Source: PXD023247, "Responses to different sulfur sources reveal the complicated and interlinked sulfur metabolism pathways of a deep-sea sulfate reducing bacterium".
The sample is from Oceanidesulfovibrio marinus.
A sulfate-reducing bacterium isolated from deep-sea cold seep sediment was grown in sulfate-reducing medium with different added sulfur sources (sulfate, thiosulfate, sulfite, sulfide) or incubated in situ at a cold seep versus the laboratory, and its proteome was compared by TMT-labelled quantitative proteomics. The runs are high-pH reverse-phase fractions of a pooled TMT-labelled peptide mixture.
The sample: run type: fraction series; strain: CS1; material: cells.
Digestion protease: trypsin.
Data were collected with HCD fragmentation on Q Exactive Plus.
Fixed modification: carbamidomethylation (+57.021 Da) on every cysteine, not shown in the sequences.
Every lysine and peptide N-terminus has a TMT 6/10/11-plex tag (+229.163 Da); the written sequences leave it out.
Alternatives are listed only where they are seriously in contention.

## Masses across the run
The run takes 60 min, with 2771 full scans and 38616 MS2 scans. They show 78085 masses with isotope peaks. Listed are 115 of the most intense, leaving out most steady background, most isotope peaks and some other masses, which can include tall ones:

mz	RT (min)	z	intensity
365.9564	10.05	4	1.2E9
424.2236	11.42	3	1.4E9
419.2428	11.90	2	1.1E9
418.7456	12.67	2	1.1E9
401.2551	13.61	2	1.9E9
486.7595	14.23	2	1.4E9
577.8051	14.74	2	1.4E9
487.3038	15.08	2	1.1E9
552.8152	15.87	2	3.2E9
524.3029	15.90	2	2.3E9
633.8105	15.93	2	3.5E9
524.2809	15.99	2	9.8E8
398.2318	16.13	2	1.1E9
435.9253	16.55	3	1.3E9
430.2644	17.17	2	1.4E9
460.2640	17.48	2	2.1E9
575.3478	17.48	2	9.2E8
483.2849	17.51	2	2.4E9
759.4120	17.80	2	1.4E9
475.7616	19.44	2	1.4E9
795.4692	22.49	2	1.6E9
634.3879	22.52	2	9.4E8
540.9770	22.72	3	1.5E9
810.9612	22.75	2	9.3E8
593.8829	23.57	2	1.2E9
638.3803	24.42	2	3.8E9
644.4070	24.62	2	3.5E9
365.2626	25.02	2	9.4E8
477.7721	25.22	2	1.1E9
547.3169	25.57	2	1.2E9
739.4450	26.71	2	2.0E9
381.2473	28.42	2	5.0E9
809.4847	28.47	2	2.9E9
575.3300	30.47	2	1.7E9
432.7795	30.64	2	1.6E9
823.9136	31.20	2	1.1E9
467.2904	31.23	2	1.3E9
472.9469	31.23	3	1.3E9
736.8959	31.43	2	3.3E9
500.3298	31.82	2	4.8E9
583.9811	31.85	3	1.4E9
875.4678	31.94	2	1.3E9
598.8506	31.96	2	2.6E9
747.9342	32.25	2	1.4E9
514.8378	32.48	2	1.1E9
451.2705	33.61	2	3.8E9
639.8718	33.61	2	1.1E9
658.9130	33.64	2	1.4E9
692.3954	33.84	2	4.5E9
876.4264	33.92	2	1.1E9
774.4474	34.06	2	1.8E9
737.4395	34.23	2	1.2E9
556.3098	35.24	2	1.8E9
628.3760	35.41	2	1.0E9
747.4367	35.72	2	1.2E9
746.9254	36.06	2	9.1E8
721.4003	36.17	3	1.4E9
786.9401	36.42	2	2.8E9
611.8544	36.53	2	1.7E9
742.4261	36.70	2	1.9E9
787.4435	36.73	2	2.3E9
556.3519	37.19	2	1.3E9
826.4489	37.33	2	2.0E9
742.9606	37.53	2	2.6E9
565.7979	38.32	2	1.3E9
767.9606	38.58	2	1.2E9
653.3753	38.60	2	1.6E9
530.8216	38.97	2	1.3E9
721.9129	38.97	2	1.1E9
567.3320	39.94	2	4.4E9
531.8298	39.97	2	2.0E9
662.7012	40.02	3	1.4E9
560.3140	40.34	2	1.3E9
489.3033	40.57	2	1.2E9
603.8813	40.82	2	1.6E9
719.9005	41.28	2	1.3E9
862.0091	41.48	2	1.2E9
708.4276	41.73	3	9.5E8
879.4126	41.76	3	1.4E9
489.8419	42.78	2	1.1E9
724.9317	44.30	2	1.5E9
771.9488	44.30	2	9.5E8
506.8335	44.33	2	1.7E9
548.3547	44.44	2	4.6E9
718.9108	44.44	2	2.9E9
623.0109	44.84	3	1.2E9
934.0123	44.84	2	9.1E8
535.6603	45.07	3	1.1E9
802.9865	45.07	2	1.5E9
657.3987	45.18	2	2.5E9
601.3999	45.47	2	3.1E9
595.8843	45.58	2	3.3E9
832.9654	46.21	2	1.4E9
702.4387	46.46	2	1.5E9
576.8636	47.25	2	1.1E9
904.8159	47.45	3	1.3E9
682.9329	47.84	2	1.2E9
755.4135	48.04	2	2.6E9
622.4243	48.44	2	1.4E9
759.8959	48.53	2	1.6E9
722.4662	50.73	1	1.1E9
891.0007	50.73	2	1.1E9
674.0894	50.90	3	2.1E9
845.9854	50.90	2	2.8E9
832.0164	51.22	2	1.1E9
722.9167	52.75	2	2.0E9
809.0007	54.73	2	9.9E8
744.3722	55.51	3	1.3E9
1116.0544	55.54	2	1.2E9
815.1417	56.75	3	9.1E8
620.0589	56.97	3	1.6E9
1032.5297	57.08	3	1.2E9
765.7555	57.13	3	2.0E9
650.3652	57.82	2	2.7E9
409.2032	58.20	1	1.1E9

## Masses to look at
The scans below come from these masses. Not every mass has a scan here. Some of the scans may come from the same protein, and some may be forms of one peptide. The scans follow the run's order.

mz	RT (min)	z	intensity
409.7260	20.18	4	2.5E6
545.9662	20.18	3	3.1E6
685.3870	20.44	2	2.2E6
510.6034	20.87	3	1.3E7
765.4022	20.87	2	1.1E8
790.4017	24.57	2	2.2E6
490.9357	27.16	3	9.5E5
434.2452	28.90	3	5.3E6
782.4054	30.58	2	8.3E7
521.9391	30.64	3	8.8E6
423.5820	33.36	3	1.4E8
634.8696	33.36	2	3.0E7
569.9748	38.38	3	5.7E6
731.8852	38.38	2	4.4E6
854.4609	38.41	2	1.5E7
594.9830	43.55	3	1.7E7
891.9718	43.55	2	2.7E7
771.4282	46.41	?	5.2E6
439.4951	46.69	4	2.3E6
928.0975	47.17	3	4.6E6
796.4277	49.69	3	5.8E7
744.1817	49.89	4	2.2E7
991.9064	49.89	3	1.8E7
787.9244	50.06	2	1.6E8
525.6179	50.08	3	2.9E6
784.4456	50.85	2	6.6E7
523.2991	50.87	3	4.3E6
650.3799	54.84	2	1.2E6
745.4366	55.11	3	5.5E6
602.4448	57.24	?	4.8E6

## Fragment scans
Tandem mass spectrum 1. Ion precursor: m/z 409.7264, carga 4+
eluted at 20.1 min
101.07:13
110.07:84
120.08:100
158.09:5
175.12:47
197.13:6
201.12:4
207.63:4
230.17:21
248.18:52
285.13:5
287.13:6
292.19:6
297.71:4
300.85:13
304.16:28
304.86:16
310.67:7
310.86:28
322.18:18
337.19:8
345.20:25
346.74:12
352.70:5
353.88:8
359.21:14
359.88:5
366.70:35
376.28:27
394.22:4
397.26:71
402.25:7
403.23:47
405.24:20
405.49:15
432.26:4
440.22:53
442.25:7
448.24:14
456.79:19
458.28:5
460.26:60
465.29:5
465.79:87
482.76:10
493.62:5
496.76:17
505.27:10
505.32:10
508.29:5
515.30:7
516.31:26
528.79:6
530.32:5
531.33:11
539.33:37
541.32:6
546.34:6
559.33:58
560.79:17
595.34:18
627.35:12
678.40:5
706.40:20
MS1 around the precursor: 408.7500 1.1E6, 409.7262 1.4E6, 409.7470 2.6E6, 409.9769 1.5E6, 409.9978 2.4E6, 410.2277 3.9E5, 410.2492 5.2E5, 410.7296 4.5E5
Matched peaks: 175.12 -> y1 +R, 304.16 -> y2 +E, 403.23 -> y3 +V, 516.31 -> y4 +I, 345.20 -> b1 +D, 458.28 -> b2 +I, 595.34 -> b3 +H, 366.70 -> b4^2 +H, 440.22 -> b5^2 +M(ox), 496.76 -> b6^2 +I, 560.79 -> b7^2 +Q, 158.09 -> y1-17, 287.13 -> y2-17, 627.35 -> y5-17, 101.07 -> immonium Q, 110.07 -> immonium H, 230.17 -> cleaved tag
Ranked matches: {"DIHHM(ox)IQIVER": "near certain"}

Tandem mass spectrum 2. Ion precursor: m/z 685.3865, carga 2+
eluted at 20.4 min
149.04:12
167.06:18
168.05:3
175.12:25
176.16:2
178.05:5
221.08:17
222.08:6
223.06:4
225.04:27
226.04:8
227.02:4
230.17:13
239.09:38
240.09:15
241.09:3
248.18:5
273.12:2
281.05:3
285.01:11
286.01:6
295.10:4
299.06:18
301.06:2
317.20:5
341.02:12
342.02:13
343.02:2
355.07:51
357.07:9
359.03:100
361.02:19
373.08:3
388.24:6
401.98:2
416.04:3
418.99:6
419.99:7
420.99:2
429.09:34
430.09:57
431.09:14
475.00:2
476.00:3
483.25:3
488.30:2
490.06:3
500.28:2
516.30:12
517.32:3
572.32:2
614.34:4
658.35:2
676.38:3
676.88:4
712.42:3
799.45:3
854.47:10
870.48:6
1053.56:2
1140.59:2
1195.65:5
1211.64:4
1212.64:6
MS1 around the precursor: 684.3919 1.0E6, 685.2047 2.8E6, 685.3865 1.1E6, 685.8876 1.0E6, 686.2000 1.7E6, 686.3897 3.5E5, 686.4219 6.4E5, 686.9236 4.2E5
Matched peaks: 175.12 -> y1 +R, 500.28 -> y4 +PLD, 658.35 -> y6 +SA, 854.47 -> y8 +PV, 1053.56 -> y10 +AQ, 317.20 -> b1 +S, 388.24 -> b2 +A, 516.30 -> b3 +Q, 712.42 -> b5 +PV, 799.45 -> b6 +S, 870.48 -> b7 +A, 1195.65 -> b10 +PLD, 273.12 -> y2-17, 483.25 -> y4-17, 488.30 -> a3, 676.38 -> precursor-18^2, 676.88 -> precursor-17^2, 230.17 -> cleaved tag
Ranked matches: {"SAQPVSAPLDR": "likely"}

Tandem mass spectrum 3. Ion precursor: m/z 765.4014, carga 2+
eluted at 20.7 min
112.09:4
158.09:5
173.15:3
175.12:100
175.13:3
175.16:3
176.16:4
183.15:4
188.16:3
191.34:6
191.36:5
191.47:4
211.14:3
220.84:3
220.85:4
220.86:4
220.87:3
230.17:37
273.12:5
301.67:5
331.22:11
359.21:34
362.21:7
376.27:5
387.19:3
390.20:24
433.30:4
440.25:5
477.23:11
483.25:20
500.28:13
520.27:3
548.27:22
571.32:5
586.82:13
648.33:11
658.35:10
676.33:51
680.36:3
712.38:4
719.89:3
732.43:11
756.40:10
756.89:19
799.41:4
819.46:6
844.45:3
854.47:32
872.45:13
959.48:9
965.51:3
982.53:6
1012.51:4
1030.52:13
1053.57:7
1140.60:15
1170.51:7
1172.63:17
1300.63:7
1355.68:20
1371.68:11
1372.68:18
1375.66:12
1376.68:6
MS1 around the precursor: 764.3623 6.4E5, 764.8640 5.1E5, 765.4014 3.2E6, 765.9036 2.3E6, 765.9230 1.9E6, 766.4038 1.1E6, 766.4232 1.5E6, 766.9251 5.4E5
Matched peaks: 175.12 -> y1 +R, 500.28 -> y4 +PLD, 571.32 -> y5 +A, 658.35 -> y6 +S, 854.47 -> y8 +PV, 982.53 -> y9 +Q, 1053.57 -> y10 +A, 1140.60 -> y11 +S, 390.20 -> b1 +C, 477.23 -> b2 +S, 548.27 -> b3 +A, 676.33 -> b4 +Q, 872.45 -> b6 +PV, 959.48 -> b7 +S, 1030.52 -> b8 +A, 1355.68 -> b11 +PLD, 158.09 -> y1-17, 273.12 -> y2-17, 483.25 -> y4-17, 965.51 -> y9-17, 1012.51 -> b8-18, 362.21 -> a1, 520.27 -> a3, 648.33 -> a4, 844.45 -> a6, 756.40 -> precursor-18^2, 756.89 -> precursor-17^2, 183.15 -> int(PL-28), 211.14 -> int(PL), 112.09 -> immonium R-17, 230.17 -> cleaved tag
Ranked matches: {"CSAQPVSAPLDR": "near certain"}

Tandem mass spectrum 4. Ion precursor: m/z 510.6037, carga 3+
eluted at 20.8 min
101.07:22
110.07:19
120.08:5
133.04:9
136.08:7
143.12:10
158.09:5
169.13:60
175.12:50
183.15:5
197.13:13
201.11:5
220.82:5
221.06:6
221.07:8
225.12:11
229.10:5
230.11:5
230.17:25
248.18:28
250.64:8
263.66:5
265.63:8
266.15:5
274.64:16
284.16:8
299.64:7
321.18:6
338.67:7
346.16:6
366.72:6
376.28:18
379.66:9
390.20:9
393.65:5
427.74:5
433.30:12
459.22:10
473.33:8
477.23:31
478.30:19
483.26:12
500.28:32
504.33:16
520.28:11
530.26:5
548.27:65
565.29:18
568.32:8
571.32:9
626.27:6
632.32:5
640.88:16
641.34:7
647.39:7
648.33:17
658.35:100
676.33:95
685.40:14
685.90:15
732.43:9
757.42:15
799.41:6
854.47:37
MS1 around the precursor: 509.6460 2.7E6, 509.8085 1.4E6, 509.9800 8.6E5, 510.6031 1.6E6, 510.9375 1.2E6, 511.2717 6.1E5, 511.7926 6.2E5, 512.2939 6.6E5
Same neutral mass as scan 3, at another charge and at about the same time. The peaks in common include that scan's b2, b3, b4, y1, y4, y5, y6 and y8.
Matched peaks: 175.12 -> y1 +R, 500.28 -> y4 +PLD, 250.64 -> y4^2, 571.32 -> y5 +A, 658.35 -> y6 +S, 757.42 -> y7 +V, 854.47 -> y8 +P, 427.74 -> y8^2, 390.20 -> b1 +C, 477.23 -> b2 +S, 548.27 -> b3 +A, 676.33 -> b4 +Q, 158.09 -> y1-17, 483.26 -> y4-17, 459.22 -> b2-18, 530.26 -> b3-18, 520.28 -> a3, 648.33 -> a4, 169.13 -> int(PV-28), 197.13 -> int(PV), 266.15 -> int(PVS-18), 284.16 -> int(PVS), 101.07 -> immonium Q, 133.04 -> immonium C(cam), 230.17 -> cleaved tag
Ranked matches: {"CSAQPVSAPLDR": "near certain"}
Probably mixed in: EPGQASPMAGK, charge 3, m/z 510.95; its peaks: 376.28 -> y1, 433.30 -> y2, 504.33 -> y3, 641.34 -> b4, 732.43 -> y5, 799.41 -> b6

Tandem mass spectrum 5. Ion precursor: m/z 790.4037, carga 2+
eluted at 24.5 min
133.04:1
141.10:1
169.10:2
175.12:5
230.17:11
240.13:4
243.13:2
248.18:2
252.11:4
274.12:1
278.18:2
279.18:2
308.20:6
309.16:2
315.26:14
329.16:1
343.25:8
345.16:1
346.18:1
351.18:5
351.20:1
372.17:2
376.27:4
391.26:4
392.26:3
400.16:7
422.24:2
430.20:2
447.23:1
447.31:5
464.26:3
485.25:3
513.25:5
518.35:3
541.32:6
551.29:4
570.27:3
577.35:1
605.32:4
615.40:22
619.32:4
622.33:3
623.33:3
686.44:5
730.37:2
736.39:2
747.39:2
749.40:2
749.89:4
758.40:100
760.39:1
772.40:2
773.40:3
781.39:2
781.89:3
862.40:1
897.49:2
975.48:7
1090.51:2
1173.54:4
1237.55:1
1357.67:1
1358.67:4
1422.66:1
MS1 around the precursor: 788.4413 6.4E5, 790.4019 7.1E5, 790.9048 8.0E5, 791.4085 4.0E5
Matched peaks: 175.12 -> y1 +R, 346.18 -> y3 +GN, 447.23 -> y4 +T, 619.32 -> y6 +AT, 862.40 -> y8 +NE, 975.48 -> y9 +I, 1090.51 -> y10 +D, 1237.55 -> y11 +M(ox), 343.25 -> b1 +I, 605.32 -> b3 +M(ox)D, 329.16 -> y3-17, 430.20 -> y4-17, 1173.54 -> y11-64, 541.32 -> b3-64, 897.49 -> b6-64, 315.26 -> a1, 758.40 -> precursor-64^2, 781.39 -> precursor-18^2, 781.89 -> precursor-17^2, 230.17 -> cleaved tag
Ranked matches: {"IM(ox)DINEATTGNR": "near certain"}

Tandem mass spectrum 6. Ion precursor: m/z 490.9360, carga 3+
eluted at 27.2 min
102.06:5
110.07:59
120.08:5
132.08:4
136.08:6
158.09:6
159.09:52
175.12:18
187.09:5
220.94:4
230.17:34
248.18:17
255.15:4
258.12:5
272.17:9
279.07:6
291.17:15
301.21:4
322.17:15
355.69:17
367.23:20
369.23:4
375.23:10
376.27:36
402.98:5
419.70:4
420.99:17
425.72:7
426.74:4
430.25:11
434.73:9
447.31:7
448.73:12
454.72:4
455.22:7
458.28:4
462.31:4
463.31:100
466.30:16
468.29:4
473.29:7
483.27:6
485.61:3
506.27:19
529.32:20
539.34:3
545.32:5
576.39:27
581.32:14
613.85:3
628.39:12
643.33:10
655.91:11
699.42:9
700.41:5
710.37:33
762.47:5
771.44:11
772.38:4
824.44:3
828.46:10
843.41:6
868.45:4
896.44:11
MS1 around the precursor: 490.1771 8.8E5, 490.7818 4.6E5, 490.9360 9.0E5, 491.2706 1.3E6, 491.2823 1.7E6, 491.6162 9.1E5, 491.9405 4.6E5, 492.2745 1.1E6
Matched peaks: 175.12 -> y1 +R, 375.23 -> y3 +IS, 506.27 -> y4 +M, 643.33 -> y5 +H, 322.17 -> y5^2, 772.38 -> y6 +Q(deam), 843.41 -> y7 +A, 301.21 -> b1 +A, 430.25 -> b2 +E, 529.32 -> b3 +V, 628.39 -> b4 +V, 699.42 -> b5 +A, 828.46 -> b6 +Q(deam), 483.27 -> b7^2 +H, 158.09 -> y1-17, 102.06 -> immonium E, 110.07 -> immonium H, 230.17 -> cleaved tag
Ranked matches: {"AEVVAQ(deam)HMISR": "near certain"}

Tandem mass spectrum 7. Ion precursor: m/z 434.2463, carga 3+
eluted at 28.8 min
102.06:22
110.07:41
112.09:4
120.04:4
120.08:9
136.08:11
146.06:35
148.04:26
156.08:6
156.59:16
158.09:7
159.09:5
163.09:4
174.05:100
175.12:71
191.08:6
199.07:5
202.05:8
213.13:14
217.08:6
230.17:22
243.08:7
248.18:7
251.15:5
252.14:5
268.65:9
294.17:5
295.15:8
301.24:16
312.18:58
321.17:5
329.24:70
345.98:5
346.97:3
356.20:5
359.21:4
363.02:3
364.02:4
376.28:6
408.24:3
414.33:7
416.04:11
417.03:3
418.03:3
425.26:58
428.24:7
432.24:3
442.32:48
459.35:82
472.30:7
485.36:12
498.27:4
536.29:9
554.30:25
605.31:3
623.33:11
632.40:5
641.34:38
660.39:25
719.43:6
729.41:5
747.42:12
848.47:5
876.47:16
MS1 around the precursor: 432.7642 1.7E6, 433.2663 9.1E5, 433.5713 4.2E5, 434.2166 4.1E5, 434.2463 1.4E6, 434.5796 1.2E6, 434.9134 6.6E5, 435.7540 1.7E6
Matched peaks: 175.12 -> y1 +R, 312.18 -> y2 +H, 156.59 -> y2^2, 425.26 -> y3 +L, 213.13 -> y3^2, 554.30 -> y4 +E, 641.34 -> y5 +S, 321.17 -> y5^2, 329.24 -> b1 +V, 442.32 -> b2 +I, 660.39 -> b3 +W(diox), 747.42 -> b4 +S, 876.47 -> b5 +E, 158.09 -> y1-17, 294.17 -> y2-18, 295.15 -> y2-17, 408.24 -> y3-17, 536.29 -> y4-18, 268.65 -> y4-18^2, 623.33 -> y5-18, 729.41 -> b4-18, 301.24 -> a1, 414.33 -> a2, 632.40 -> a3, 719.43 -> a4, 848.47 -> a5, 428.24 -> precursor-18^3, 199.07 -> int(SE-18), 217.08 -> int(SE), 251.15 -> int(LH), 102.06 -> immonium E, 110.07 -> immonium H, 112.09 -> immonium R-17, 159.09 -> immonium W, 230.17 -> cleaved tag
Ranked matches: {"VIW(diox)SELHR": "very likely"}

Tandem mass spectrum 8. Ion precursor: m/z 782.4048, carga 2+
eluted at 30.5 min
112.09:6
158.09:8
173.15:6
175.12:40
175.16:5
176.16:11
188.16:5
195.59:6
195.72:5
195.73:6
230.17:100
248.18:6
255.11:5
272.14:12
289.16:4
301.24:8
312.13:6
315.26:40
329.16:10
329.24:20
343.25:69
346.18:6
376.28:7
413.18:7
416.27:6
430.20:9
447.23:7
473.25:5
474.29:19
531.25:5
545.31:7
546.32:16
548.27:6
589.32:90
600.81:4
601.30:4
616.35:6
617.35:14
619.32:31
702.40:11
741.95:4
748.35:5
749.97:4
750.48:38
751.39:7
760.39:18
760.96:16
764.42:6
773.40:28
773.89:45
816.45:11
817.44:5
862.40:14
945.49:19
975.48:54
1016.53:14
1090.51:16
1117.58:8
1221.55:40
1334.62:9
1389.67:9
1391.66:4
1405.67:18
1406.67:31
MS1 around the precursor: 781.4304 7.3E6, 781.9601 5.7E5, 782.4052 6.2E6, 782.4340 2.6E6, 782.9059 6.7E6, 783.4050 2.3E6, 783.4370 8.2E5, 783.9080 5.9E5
Relative to scan 5, the neutral mass is about 16.00 Da lighter. The peaks in common include that scan's b1, y1, y3, y4, y6, y8, y9 and y10. Moved by the same mass: scan 5's b3 to 589.32, y11 to 1221.55.
Matched peaks: 175.12 -> y1 +R, 289.16 -> y2 +N, 346.18 -> y3 +G, 447.23 -> y4 +T, 548.27 -> y5 +T, 619.32 -> y6 +A, 748.35 -> y7 +E, 862.40 -> y8 +N, 975.48 -> y9 +I, 1090.51 -> y10 +D, 1221.55 -> y11 +M, 343.25 -> b1 +I, 474.29 -> b2 +M, 589.32 -> b3 +D, 702.40 -> b4 +I, 816.45 -> b5 +N, 945.49 -> b6 +E, 1016.53 -> b7 +A, 1117.58 -> b8 +T, 158.09 -> y1-17, 272.14 -> y2-17, 329.16 -> y3-17, 430.20 -> y4-17, 531.25 -> y5-17, 601.30 -> y6-18, 315.26 -> a1, 773.40 -> precursor-18^2, 773.89 -> precursor-17^2, 112.09 -> immonium R-17, 230.17 -> cleaved tag
Ranked matches: {"IMDINEATTGNR": "near certain"}

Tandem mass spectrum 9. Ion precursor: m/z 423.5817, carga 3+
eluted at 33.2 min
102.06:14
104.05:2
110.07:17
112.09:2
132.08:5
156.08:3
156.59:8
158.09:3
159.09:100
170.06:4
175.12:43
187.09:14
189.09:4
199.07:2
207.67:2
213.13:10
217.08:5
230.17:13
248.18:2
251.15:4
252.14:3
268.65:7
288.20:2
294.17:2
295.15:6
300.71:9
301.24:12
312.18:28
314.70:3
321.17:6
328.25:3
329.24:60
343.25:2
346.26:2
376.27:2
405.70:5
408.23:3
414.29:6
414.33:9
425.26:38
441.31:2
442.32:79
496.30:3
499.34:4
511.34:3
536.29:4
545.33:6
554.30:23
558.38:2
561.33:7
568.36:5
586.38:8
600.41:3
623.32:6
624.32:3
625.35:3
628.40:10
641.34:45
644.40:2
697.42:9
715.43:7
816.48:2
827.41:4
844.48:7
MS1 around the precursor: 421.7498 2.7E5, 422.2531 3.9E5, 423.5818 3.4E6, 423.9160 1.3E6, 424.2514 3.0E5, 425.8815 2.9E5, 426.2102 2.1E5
Compared with scan 7, this peptide measures about 31.99 Da lighter. Shared peaks include scan 7's y1, y2, y2^2, y3, y3^2, y4, y5 and y5^2. Shifted by that mass: scan 7's b3 to 628.40, b4 to 715.43, b5 to 844.48.
Matched peaks: 175.12 -> y1 +R, 312.18 -> y2 +H, 156.59 -> y2^2, 425.26 -> y3 +L, 213.13 -> y3^2, 554.30 -> y4 +E, 641.34 -> y5 +S, 321.17 -> y5^2, 827.41 -> y6 +W, 329.24 -> b1 +V, 442.32 -> b2 +I, 628.40 -> b3 +W, 715.43 -> b4 +S, 844.48 -> b5 +E, 158.09 -> y1-17, 294.17 -> y2-18, 295.15 -> y2-17, 408.23 -> y3-17, 536.29 -> y4-18, 268.65 -> y4-18^2, 623.32 -> y5-18, 405.70 -> y6-17^2, 697.42 -> b4-18, 301.24 -> a1, 414.33 -> a2, 600.41 -> a3, 816.48 -> a5, 189.09 -> int(SE-28), 199.07 -> int(SE-18), 217.08 -> int(SE), 251.15 -> int(LH), 102.06 -> immonium E, 110.07 -> immonium H, 112.09 -> immonium R-17, 159.09 -> immonium W, 230.17 -> cleaved tag
Ranked matches: {"VIWSELHR": "near certain"}

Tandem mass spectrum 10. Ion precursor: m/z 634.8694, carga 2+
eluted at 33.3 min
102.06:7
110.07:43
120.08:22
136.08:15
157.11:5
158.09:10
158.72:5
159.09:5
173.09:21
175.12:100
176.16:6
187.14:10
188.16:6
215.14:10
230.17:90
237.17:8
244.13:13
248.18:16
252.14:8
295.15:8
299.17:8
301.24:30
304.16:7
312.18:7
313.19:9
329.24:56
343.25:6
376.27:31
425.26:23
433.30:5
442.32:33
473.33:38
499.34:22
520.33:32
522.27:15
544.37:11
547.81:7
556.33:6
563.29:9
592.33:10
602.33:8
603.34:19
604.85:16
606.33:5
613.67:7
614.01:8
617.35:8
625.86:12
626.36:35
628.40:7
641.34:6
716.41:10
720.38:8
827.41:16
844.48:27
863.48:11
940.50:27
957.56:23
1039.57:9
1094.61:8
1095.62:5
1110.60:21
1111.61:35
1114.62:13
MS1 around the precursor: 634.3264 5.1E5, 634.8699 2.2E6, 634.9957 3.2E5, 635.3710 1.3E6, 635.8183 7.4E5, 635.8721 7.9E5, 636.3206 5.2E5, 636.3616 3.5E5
Same neutral mass as scan 9, at another charge and at about the same time. Recurring here: scan 9's b2, b3, b5, y1, y2, y3, y5 and y6.
Matched peaks: 175.12 -> y1 +R, 312.18 -> y2 +H, 425.26 -> y3 +L, 641.34 -> y5 +SE, 827.41 -> y6 +W, 940.50 -> y7 +I, 329.24 -> b1 +V, 442.32 -> b2 +I, 628.40 -> b3 +W, 844.48 -> b5 +SE, 957.56 -> b6 +L, 547.81 -> b7^2 +H, 157.11 -> y1-18, 158.09 -> y1-17, 295.15 -> y2-17, 301.24 -> a1, 625.86 -> precursor-18^2, 626.36 -> precursor-17^2, 102.06 -> immonium E, 110.07 -> immonium H, 159.09 -> immonium W, 230.17 -> cleaved tag
Ranked matches: {"VIWSELHR": "near certain"}

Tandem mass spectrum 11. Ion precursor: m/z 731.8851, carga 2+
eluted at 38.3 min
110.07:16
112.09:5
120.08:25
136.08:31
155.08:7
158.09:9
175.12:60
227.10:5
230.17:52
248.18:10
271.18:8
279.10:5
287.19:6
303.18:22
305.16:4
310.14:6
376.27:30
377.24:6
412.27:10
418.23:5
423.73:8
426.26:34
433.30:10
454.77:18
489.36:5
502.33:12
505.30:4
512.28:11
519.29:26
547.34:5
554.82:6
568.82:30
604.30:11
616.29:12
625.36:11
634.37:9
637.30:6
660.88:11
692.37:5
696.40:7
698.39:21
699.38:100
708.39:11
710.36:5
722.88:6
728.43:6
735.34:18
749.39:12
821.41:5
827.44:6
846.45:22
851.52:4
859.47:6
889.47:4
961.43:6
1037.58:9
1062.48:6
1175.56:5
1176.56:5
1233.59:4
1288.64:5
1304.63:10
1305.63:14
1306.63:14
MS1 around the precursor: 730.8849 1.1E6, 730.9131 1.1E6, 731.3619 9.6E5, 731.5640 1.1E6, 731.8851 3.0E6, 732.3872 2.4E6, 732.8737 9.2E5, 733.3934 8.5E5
Matched peaks: 175.12 -> y1 +R, 502.33 -> y4 +TIL, 728.43 -> y6 +PE, 859.47 -> y7 +M, 1176.56 -> y10 +MGE, 287.19 -> b1 +G, 418.23 -> b2 +M, 604.30 -> b4 +GE, 735.34 -> b5 +M, 961.43 -> b7 +PE, 1062.48 -> b8 +T, 1175.56 -> b9 +I, 1288.64 -> b10 +L, 158.09 -> y1-17, 271.18 -> y2-17, 722.88 -> precursor-18^2, 112.09 -> immonium R-17, 230.17 -> cleaved tag
Ranked matches: {"GMGEMPETILR": "near certain"}

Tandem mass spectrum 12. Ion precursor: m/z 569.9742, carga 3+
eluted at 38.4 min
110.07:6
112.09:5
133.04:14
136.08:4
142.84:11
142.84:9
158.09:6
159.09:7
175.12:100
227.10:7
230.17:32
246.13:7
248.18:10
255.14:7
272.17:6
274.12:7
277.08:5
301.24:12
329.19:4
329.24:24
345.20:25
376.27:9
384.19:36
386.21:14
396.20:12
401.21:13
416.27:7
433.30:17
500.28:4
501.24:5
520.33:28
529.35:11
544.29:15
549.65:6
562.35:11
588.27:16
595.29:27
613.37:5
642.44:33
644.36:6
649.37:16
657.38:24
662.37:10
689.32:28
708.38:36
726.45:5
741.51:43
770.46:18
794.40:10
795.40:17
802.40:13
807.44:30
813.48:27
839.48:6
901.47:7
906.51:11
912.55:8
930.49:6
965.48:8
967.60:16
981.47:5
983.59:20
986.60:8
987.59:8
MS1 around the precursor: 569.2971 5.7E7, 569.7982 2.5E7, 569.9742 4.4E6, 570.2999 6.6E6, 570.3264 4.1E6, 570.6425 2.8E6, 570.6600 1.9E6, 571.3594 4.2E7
Matched peaks: 175.12 -> y1 +R, 272.17 -> y2 +P, 386.21 -> y3 +N, 501.24 -> y4 +D, 588.27 -> y5 +S, 689.32 -> y6 +T, 802.40 -> y7 +L, 901.47 -> y8 +V, 595.29 -> b3 +YSD, 708.38 -> b4 +I, 807.44 -> b5 +V, 906.51 -> b6 +V, 158.09 -> y1-17, 255.14 -> y2-17, 112.09 -> immonium R-17, 136.08 -> immonium Y, 230.17 -> cleaved tag
Ranked matches: {"YSDIVVLTSDNPR": "near certain"}

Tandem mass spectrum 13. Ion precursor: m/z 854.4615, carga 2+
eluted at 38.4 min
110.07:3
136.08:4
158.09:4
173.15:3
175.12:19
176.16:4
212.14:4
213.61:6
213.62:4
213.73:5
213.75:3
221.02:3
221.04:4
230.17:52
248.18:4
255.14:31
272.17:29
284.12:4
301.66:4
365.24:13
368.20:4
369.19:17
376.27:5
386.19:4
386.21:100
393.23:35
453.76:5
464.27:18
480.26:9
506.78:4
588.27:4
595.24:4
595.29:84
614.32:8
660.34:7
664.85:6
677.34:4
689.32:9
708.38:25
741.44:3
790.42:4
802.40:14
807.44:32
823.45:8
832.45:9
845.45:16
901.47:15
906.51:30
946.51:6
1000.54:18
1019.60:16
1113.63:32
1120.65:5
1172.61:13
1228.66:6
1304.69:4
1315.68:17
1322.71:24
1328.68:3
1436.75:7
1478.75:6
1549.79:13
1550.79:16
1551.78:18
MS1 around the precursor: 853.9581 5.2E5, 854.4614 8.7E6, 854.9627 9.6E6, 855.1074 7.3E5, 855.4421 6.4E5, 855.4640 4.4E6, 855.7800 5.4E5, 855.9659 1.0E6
Same neutral mass as scan 12, at another charge and at about the same time. The peaks in common include that scan's b6, y1, y2, y3, y5, y6, y7 and y8.
Matched peaks: 175.12 -> y1 +R, 272.17 -> y2 +P, 386.21 -> y3 +N, 588.27 -> y5 +SD, 689.32 -> y6 +T, 802.40 -> y7 +L, 901.47 -> y8 +V, 1000.54 -> y9 +V, 1113.63 -> y10 +I, 1228.66 -> y11 +D, 1315.68 -> y12 +S, 393.23 -> b1 +Y, 480.26 -> b2 +S, 595.29 -> b3 +D, 708.38 -> b4 +I, 807.44 -> b5 +V, 906.51 -> b6 +V, 1019.60 -> b7 +L, 1120.65 -> b8 +T, 1322.71 -> b10 +SD, 1436.75 -> b11 +N, 158.09 -> y1-17, 255.14 -> y2-17, 368.20 -> y3-18, 369.19 -> y3-17, 1304.69 -> b10-18, 365.24 -> a1, 845.45 -> precursor-18^2, 136.08 -> immonium Y, 230.17 -> cleaved tag
Ranked matches: {"YSDIVVLTSDNPR": "near certain"}

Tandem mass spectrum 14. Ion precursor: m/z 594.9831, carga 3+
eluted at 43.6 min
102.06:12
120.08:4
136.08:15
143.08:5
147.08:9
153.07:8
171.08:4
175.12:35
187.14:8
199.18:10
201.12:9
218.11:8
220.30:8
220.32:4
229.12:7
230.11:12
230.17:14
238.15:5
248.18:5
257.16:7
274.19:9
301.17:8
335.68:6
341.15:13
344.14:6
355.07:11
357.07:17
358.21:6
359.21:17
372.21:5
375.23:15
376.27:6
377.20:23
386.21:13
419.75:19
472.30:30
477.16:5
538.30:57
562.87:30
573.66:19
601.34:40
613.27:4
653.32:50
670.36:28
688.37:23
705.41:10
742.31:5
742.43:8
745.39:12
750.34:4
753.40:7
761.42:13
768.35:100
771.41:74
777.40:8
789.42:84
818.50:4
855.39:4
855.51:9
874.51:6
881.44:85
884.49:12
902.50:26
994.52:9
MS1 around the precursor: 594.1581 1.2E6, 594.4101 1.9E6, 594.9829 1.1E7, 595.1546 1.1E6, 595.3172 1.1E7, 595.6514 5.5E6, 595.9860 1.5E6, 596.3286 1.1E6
Matched peaks: 175.12 -> y1 +R, 274.19 -> y2 +V, 375.23 -> y3 +T, 538.30 -> y4 +Y, 653.32 -> y5 +D, 768.35 -> y6 +D, 881.44 -> y7 +L, 994.52 -> y8 +I, 359.21 -> b1 +E, 472.30 -> b2 +L, 601.34 -> b3 +E, 688.37 -> b4 +S, 789.42 -> b5 +T, 902.50 -> b6 +I, 257.16 -> y2-17, 358.21 -> y3-17, 750.34 -> y6-18, 670.36 -> b4-18, 771.41 -> b5-18, 884.49 -> b6-18, 761.42 -> a5, 874.51 -> a6, 201.12 -> int(TV), 229.12 -> int(LD), 344.14 -> int(LDD), 102.06 -> immonium E, 136.08 -> immonium Y, 230.17 -> cleaved tag
Ranked matches: {"ELESTILDDYTVR": "near certain"}

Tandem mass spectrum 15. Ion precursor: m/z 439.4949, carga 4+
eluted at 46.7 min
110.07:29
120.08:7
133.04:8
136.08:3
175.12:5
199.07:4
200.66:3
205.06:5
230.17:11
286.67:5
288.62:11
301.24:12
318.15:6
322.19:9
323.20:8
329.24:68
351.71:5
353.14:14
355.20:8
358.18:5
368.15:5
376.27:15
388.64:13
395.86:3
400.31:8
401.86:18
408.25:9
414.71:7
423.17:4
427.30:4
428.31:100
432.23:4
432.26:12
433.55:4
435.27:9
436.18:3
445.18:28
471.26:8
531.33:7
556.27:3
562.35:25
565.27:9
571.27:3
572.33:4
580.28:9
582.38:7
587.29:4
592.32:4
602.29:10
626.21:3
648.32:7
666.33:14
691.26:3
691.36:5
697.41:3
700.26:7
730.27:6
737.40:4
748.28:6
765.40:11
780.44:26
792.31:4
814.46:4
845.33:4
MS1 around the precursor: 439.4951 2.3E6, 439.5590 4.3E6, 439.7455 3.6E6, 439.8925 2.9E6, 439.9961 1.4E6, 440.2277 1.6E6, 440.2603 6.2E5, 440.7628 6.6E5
Matched peaks: 175.12 -> y1 +R, 322.19 -> y2 +F, 435.27 -> y3 +L, 572.33 -> y4 +H, 286.67 -> y4^2, 814.46 -> y6 +LE, 432.26 -> b2 +TT, 531.33 -> b3 +V, 691.36 -> b4 +C, 414.71 -> b5^2 +H, 471.26 -> b6^2 +L, 592.32 -> b8^2 +LE, 110.07 -> immonium H, 120.08 -> immonium F, 133.04 -> immonium C(cam), 230.17 -> cleaved tag
Ranked matches: {"TTVCHLLEHLFR": "near certain"}

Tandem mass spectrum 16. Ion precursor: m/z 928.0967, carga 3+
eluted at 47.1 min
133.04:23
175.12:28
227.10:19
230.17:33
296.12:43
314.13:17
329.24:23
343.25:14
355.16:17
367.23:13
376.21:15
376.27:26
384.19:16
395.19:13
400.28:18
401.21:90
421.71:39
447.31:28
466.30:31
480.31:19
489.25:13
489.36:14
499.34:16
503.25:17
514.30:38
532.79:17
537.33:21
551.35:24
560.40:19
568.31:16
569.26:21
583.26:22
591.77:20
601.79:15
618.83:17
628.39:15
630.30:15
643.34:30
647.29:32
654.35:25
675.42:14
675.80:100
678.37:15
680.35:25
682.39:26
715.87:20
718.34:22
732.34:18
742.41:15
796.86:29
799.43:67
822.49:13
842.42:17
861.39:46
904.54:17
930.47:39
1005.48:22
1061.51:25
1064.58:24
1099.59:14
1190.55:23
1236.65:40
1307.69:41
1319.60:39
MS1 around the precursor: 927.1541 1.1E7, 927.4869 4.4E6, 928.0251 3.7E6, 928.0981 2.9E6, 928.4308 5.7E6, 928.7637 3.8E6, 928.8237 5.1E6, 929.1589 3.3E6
Matched peaks: 175.12 -> y1 +R, 401.21 -> y3 +PE, 514.30 -> y4 +I, 643.34 -> y5 +E, 742.41 -> y6 +V, 799.43 -> y7 +G, 930.47 -> y8 +M, 1061.51 -> y9 +M, 1190.55 -> y10 +E, 1319.60 -> y11 +E, 343.25 -> b1 +I, 480.31 -> b2 +H, 551.35 -> b3 +A, 682.39 -> b4 +M, 842.42 -> b5 +C, 421.71 -> b5^2, 1005.48 -> b6 +Y, 503.25 -> b6^2, 583.26 -> b7^2 +C, 647.29 -> b8^2 +Q, 675.80 -> b9^2 +G, 732.34 -> b10^2 +I, 796.86 -> b11^2 +E, 861.39 -> b12^2 +E, 384.19 -> y3-17, 227.10 -> int(PE), 133.04 -> immonium C(cam), 230.17 -> cleaved tag
Ranked matches: {"IHAMCYCQGIEEMMGVEIPER": "near certain"}

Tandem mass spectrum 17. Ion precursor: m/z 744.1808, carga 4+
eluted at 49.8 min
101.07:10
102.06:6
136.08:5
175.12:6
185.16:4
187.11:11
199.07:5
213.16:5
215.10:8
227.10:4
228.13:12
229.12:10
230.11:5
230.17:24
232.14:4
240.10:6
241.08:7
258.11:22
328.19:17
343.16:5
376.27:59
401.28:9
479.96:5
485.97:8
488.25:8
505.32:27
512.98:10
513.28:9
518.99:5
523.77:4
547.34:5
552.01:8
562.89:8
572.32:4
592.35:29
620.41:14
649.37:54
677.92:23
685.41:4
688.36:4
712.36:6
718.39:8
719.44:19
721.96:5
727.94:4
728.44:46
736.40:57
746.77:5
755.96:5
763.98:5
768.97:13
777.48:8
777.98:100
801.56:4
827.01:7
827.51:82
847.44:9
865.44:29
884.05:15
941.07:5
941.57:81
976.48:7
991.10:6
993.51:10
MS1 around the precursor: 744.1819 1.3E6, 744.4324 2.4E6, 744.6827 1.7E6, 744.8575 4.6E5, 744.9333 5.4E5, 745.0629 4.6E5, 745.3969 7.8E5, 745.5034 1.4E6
Matched peaks: 376.27 -> y1 +K, 505.32 -> y2 +E, 592.35 -> y3 +S, 649.37 -> y4 +G, 736.40 -> y5 +S, 865.44 -> y6 +E, 993.51 -> y7 +Q, 801.56 -> b3 +TLK, 401.28 -> b3^2, 562.89 -> b6^2 +PLL, 620.41 -> b7^2 +D, 677.92 -> b8^2 +D, 728.44 -> b9^2 +T, 777.98 -> b10^2 +V, 827.51 -> b11^2 +V, 884.05 -> b12^2 +I, 941.57 -> b13^2 +D, 991.10 -> b14^2 +V, 718.39 -> y5-18, 847.44 -> y6-18, 976.48 -> y7-17, 488.25 -> y7-18^2, 719.44 -> b9-18^2, 768.97 -> b10-18^2, 185.16 -> int(VI-28), 187.11 -> int(DV-28), 213.16 -> int(VI), 215.10 -> int(DV), 228.13 -> int(VQ), 229.12 -> int(LD), 230.11 -> int(QE-28), 240.10 -> int(QE-18), 258.11 -> int(QE), 328.19 -> int(VID), 343.16 -> int(DVQ), 101.07 -> immonium Q, 102.06 -> immonium E, 230.17 -> cleaved tag
Ranked matches: {"TLKPLLDDTVVIDVQESGSEK": "near certain"}

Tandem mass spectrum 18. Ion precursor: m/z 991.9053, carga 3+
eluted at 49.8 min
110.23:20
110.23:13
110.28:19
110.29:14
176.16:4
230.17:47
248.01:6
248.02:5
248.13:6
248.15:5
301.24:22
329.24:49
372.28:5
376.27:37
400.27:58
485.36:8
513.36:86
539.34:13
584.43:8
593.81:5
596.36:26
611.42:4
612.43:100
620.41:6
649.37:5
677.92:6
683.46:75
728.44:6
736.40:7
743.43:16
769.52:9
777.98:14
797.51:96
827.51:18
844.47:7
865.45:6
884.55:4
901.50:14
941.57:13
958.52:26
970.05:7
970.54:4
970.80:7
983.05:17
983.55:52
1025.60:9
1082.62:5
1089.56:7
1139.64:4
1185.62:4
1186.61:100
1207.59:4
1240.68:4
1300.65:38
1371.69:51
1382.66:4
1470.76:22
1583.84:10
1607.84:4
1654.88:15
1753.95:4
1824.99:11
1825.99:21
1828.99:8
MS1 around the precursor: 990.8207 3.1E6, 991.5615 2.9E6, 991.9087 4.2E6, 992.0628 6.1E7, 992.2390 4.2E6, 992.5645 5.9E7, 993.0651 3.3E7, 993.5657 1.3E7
The same neutral mass as scan 17, at another charge and at about the same time. Recurring here: that scan's b9^2, b10^2, b11^2, b13^2, y1, y4, y5 and y6.
Matched peaks: 376.27 -> y1 +K, 649.37 -> y4 +GSE, 736.40 -> y5 +S, 865.45 -> y6 +E, 1207.59 -> y9 +DVQ, 620.41 -> b7^2, 677.92 -> b8^2 +D, 728.44 -> b9^2 +T, 777.98 -> b10^2 +V, 827.51 -> b11^2 +V, 941.57 -> b13^2 +ID, 230.17 -> cleaved tag
Ranked matches: {"TLKPLLDDTVVIDVQESGSEK": "very likely"}
Probably mixed in: VALVANPMGGTFGYK, charge 2, m/z 992.06; its peaks: 400.27 -> b2, 513.36 -> b3, 539.34 -> y2, 596.36 -> y3, 612.43 -> b4, 683.46 -> b5, 743.43 -> y4, 797.51 -> b6, 844.47 -> y5, 901.50 -> y6, 958.52 -> y7, 1025.60 -> b8, 1082.62 -> b9, 1089.56 -> y8, 1139.64 -> b10, 1186.61 -> y9, 1240.68 -> b11, 1300.65 -> y10, 1371.69 -> y11, 1470.76 -> y12, 1583.84 -> y13, 1607.84 -> b14, 1654.88 -> y14

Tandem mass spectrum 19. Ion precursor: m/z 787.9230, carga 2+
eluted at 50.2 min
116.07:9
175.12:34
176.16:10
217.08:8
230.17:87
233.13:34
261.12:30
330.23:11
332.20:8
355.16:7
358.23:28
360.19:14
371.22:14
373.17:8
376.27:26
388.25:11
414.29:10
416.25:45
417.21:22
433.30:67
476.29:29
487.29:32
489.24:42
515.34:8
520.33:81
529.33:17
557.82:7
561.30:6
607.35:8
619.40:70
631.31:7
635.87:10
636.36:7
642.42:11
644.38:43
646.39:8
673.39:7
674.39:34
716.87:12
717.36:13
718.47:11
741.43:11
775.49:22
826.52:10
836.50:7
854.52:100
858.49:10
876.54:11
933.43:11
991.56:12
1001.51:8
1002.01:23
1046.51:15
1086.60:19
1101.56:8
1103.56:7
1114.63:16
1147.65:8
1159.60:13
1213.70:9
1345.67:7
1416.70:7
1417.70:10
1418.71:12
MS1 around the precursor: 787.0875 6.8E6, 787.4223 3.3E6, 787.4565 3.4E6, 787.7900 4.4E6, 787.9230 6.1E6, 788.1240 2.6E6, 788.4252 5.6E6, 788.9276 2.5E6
Matched peaks: 175.12 -> y1 +R, 489.24 -> y4 +NAE, 933.43 -> y8, 1046.51 -> y9 +L, 1159.60 -> y10 +I, 416.25 -> b1 +W, 529.33 -> b2 +I, 642.42 -> b3 +L, 858.49 -> b5 +SE, 1086.60 -> b7 +LD, 388.25 -> a1, 230.17 -> cleaved tag
Ranked matches: {"WILSELDNAER": "near certain"}

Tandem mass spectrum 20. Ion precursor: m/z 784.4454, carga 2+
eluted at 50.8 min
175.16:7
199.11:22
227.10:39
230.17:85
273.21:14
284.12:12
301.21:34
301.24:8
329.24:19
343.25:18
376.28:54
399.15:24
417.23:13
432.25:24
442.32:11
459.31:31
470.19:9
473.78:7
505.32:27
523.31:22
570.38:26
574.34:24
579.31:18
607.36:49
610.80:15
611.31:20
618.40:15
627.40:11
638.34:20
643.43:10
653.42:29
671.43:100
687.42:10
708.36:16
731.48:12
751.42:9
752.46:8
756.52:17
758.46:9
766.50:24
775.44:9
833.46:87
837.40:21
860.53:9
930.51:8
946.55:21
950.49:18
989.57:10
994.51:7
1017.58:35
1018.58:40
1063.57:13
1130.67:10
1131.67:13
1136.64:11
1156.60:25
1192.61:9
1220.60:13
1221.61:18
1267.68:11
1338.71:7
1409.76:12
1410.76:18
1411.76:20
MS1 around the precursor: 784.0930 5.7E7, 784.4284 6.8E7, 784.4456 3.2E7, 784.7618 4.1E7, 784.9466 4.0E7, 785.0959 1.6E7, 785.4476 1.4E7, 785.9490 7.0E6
Matched peaks: 376.28 -> y1 +K, 505.32 -> y2 +E, 618.40 -> y3 +I, 731.48 -> y4 +L, 860.53 -> y5 +E, 989.57 -> y6 +E, 1136.64 -> y7 +F, 1267.68 -> y8 +M, 301.21 -> b1 +A, 432.25 -> b2 +M, 579.31 -> b3 +F, 708.36 -> b4 +E, 837.40 -> b5 +E, 950.49 -> b6 +L, 1063.57 -> b7 +I, 1192.61 -> b8 +E, 273.21 -> a1, 775.44 -> precursor-18^2, 230.17 -> cleaved tag
Ranked matches: {"AMFEELIEK": "near certain"}

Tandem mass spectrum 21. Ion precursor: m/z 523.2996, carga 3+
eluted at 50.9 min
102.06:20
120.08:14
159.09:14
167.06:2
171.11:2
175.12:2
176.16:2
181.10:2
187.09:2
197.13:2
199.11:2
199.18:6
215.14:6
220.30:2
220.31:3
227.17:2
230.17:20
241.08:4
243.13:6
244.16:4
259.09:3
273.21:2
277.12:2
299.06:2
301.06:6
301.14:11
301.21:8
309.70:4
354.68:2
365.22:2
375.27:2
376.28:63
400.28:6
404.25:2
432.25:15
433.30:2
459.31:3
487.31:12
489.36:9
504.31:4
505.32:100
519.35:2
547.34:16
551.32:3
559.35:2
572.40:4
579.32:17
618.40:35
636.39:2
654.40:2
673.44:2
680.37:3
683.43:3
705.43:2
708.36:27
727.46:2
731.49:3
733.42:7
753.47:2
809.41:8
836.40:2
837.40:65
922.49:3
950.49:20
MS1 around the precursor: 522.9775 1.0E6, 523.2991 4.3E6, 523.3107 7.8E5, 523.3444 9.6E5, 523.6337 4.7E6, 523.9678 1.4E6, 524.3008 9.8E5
The same neutral mass as scan 20, in a different charge state and at about the same time. Shared peaks include that scan's b3, b4, b5, b6, y1, y2, y3 and y4.
Matched peaks: 376.28 -> y1 +K, 505.32 -> y2 +E, 618.40 -> y3 +I, 309.70 -> y3^2, 731.49 -> y4 +L, 301.21 -> b1 +A, 432.25 -> b2 +M, 579.32 -> b3 +F, 708.36 -> b4 +E, 837.40 -> b5 +E, 950.49 -> b6 +L, 487.31 -> y2-18, 244.16 -> y2-18^2, 273.21 -> a1, 404.25 -> a2, 551.32 -> a3, 680.37 -> a4, 809.41 -> a5, 922.49 -> a6, 199.18 -> int(LI-28), 215.14 -> int(EL-28), 227.17 -> int(LI), 241.08 -> int(EE-18), 243.13 -> int(EL), 259.09 -> int(EE), 277.12 -> int(FE), 102.06 -> immonium E, 120.08 -> immonium F, 230.17 -> cleaved tag
Ranked matches: {"AMFEELIEK": "near certain"}

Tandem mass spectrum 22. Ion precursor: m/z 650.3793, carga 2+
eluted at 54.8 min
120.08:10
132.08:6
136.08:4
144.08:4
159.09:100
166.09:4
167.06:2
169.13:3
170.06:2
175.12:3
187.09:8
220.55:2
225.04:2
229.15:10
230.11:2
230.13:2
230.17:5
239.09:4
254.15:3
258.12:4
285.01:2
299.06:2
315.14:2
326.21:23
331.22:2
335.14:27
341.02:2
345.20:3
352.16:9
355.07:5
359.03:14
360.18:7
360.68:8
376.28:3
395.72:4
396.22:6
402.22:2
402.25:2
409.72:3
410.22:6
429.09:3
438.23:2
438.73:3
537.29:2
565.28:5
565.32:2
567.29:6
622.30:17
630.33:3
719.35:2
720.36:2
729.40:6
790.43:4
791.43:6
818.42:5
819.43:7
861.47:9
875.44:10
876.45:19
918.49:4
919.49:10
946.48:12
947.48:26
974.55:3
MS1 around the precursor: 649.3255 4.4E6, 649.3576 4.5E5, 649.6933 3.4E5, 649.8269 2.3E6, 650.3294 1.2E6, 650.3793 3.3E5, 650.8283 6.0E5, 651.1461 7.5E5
Matched peaks: 229.15 -> y2 +PL, 326.21 -> y3 +P, 331.22 -> b1 +T, 861.47 -> b6, 974.55 -> b7 +I, 120.08 -> immonium F, 230.17 -> cleaved tag
Ranked matches: {"TPTFANIPPL": "long shot"}

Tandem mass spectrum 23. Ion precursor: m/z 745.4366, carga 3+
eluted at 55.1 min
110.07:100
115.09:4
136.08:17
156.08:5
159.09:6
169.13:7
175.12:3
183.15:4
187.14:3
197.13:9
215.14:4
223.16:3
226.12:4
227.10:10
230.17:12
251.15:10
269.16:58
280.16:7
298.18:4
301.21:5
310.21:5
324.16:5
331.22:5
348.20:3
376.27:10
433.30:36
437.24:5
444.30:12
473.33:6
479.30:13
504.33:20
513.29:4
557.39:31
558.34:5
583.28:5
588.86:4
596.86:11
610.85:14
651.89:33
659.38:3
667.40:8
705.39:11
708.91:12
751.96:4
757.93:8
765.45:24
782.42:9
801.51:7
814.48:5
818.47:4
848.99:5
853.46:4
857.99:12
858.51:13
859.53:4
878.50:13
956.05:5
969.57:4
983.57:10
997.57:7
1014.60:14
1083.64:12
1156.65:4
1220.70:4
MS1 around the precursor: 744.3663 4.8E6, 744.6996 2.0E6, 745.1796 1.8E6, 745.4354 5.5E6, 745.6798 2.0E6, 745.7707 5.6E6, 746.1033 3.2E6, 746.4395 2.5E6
Matched peaks: 269.16 -> y2 +HL, 479.30 -> y4 +PI, 705.39 -> y6 +PE, 818.47 -> y7 +L, 1014.60 -> y9 +PV, 331.22 -> b1 +T, 444.30 -> b2 +I, 557.39 -> b3 +I, 801.51 -> b5 +PF, 1083.64 -> b8 +GPQ, 1220.70 -> b9 +H, 610.85 -> b9^2, 659.38 -> b10^2 +P, 708.91 -> b11^2 +V, 765.45 -> b12^2 +L, 878.50 -> b14^2 +PE, 983.57 -> b16^2 +PI, 251.15 -> y2-18, 782.42 -> y14-17^2, 169.13 -> int(PV-28), 197.13 -> int(PV), 226.12 -> int(PQ), 227.10 -> int(PE), 310.21 -> int(PVL), 324.16 -> int(PEP), 348.20 -> int(PIH), 437.24 -> int(LPEP), 110.07 -> immonium H, 230.17 -> cleaved tag
Ranked matches: {"TIIPFGPQHPVLPEPIHL": "near certain"}

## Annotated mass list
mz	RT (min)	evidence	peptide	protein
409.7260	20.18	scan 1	DIHHM(ox)IQIVER	NADH-quinone oxidoreductase subunit D (A0A6P1ZI24)
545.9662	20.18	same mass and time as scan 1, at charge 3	DIHHM(ox)IQIVER	NADH-quinone oxidoreductase subunit D (A0A6P1ZI24)
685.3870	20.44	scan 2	SAQPVSAPLDR (uncertain)	2-oxoacid:acceptor oxidoreductase subunit alpha (A0ABX6NB06), if the peptide is right
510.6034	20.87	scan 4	CSAQPVSAPLDR	2-oxoacid:acceptor oxidoreductase subunit alpha (A0ABX6NB06)
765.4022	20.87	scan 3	CSAQPVSAPLDR	2-oxoacid:acceptor oxidoreductase subunit alpha (A0ABX6NB06)
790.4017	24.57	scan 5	IM(ox)DINEATTGNR	NADH-quinone oxidoreductase subunit D (A0A6P1ZI24)
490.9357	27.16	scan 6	AEVVAQ(deam)HMISR	Rhodanese-like domain-containing protein (A0A6P1ZFZ2)
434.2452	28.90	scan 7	VIW(diox)SELHR	NADH-quinone oxidoreductase subunit D (A0A6P1ZI24)
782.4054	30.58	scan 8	IMDINEATTGNR	NADH-quinone oxidoreductase subunit D (A0A6P1ZI24)
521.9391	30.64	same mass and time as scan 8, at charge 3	IMDINEATTGNR	NADH-quinone oxidoreductase subunit D (A0A6P1ZI24)
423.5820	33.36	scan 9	VIWSELHR	NADH-quinone oxidoreductase subunit D (A0A6P1ZI24)
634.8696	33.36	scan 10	VIWSELHR	NADH-quinone oxidoreductase subunit D (A0A6P1ZI24)
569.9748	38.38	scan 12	YSDIVVLTSDNPR	murE
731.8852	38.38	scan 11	GMGEMPETILR	murE
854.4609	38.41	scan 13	YSDIVVLTSDNPR	murE
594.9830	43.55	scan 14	ELESTILDDYTVR	NADH-quinone oxidoreductase subunit D (A0A6P1ZI24)
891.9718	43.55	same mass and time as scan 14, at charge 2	ELESTILDDYTVR	NADH-quinone oxidoreductase subunit D (A0A6P1ZI24)
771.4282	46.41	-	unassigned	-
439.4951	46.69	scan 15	TTVCHLLEHLFR	murE
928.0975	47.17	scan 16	IHAMCYCQGIEEMMGVEIPER	NADH-quinone oxidoreductase subunit D (A0A6P1ZI24)
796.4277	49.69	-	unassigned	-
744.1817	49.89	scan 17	TLKPLLDDTVVIDVQESGSEK	Rhodanese-like domain-containing protein (A0A6P1ZFZ2)
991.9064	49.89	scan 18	TLKPLLDDTVVIDVQESGSEK	Rhodanese-like domain-containing protein (A0A6P1ZFZ2)
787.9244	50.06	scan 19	WILSELDNAER	NADH-quinone oxidoreductase subunit D (A0A6P1ZI24)
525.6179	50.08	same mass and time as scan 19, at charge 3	WILSELDNAER	NADH-quinone oxidoreductase subunit D (A0A6P1ZI24)
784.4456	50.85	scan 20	AMFEELIEK	murE
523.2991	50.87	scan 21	AMFEELIEK	murE
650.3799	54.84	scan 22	TPTFANIPPL (only a guess)	NADH-quinone oxidoreductase subunit D (A0A6P1ZI24), if the peptide is right
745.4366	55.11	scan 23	TIIPFGPQHPVLPEPIHL	NADH-quinone oxidoreductase subunit D (A0A6P1ZI24)
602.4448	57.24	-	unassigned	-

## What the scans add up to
- Scans 1, 5, 7, 8, 9, 10, 14, 16, 19 and 23: 7 peptides of NADH-quinone oxidoreductase subunit D (DQK91_08940, A0A6P1ZI24). These scans cover residues 4-21, 52-62, 70-90, 96-103, 134-145, 167-177 and 181-193 of its 358 residues. Scan 22 may belong here too.
- Scans 6, 17 and 18: 2 peptides of Rhodanese-like domain-containing protein (DQK91_14105, A0A6P1ZFZ2). These scans cover residues 48-68 and 104-114 of its 139 residues.
- Scans 11, 12, 13, 15, 20 and 21: 4 peptides of UDP-N-acetylmuramoyl-L-alanyl-D-glutamate--2,6-diaminopimelate ligase (murE, A0ABX6NE43). These scans cover residues 4-12, 114-125, 255-265 and 406-418 of its 497 residues.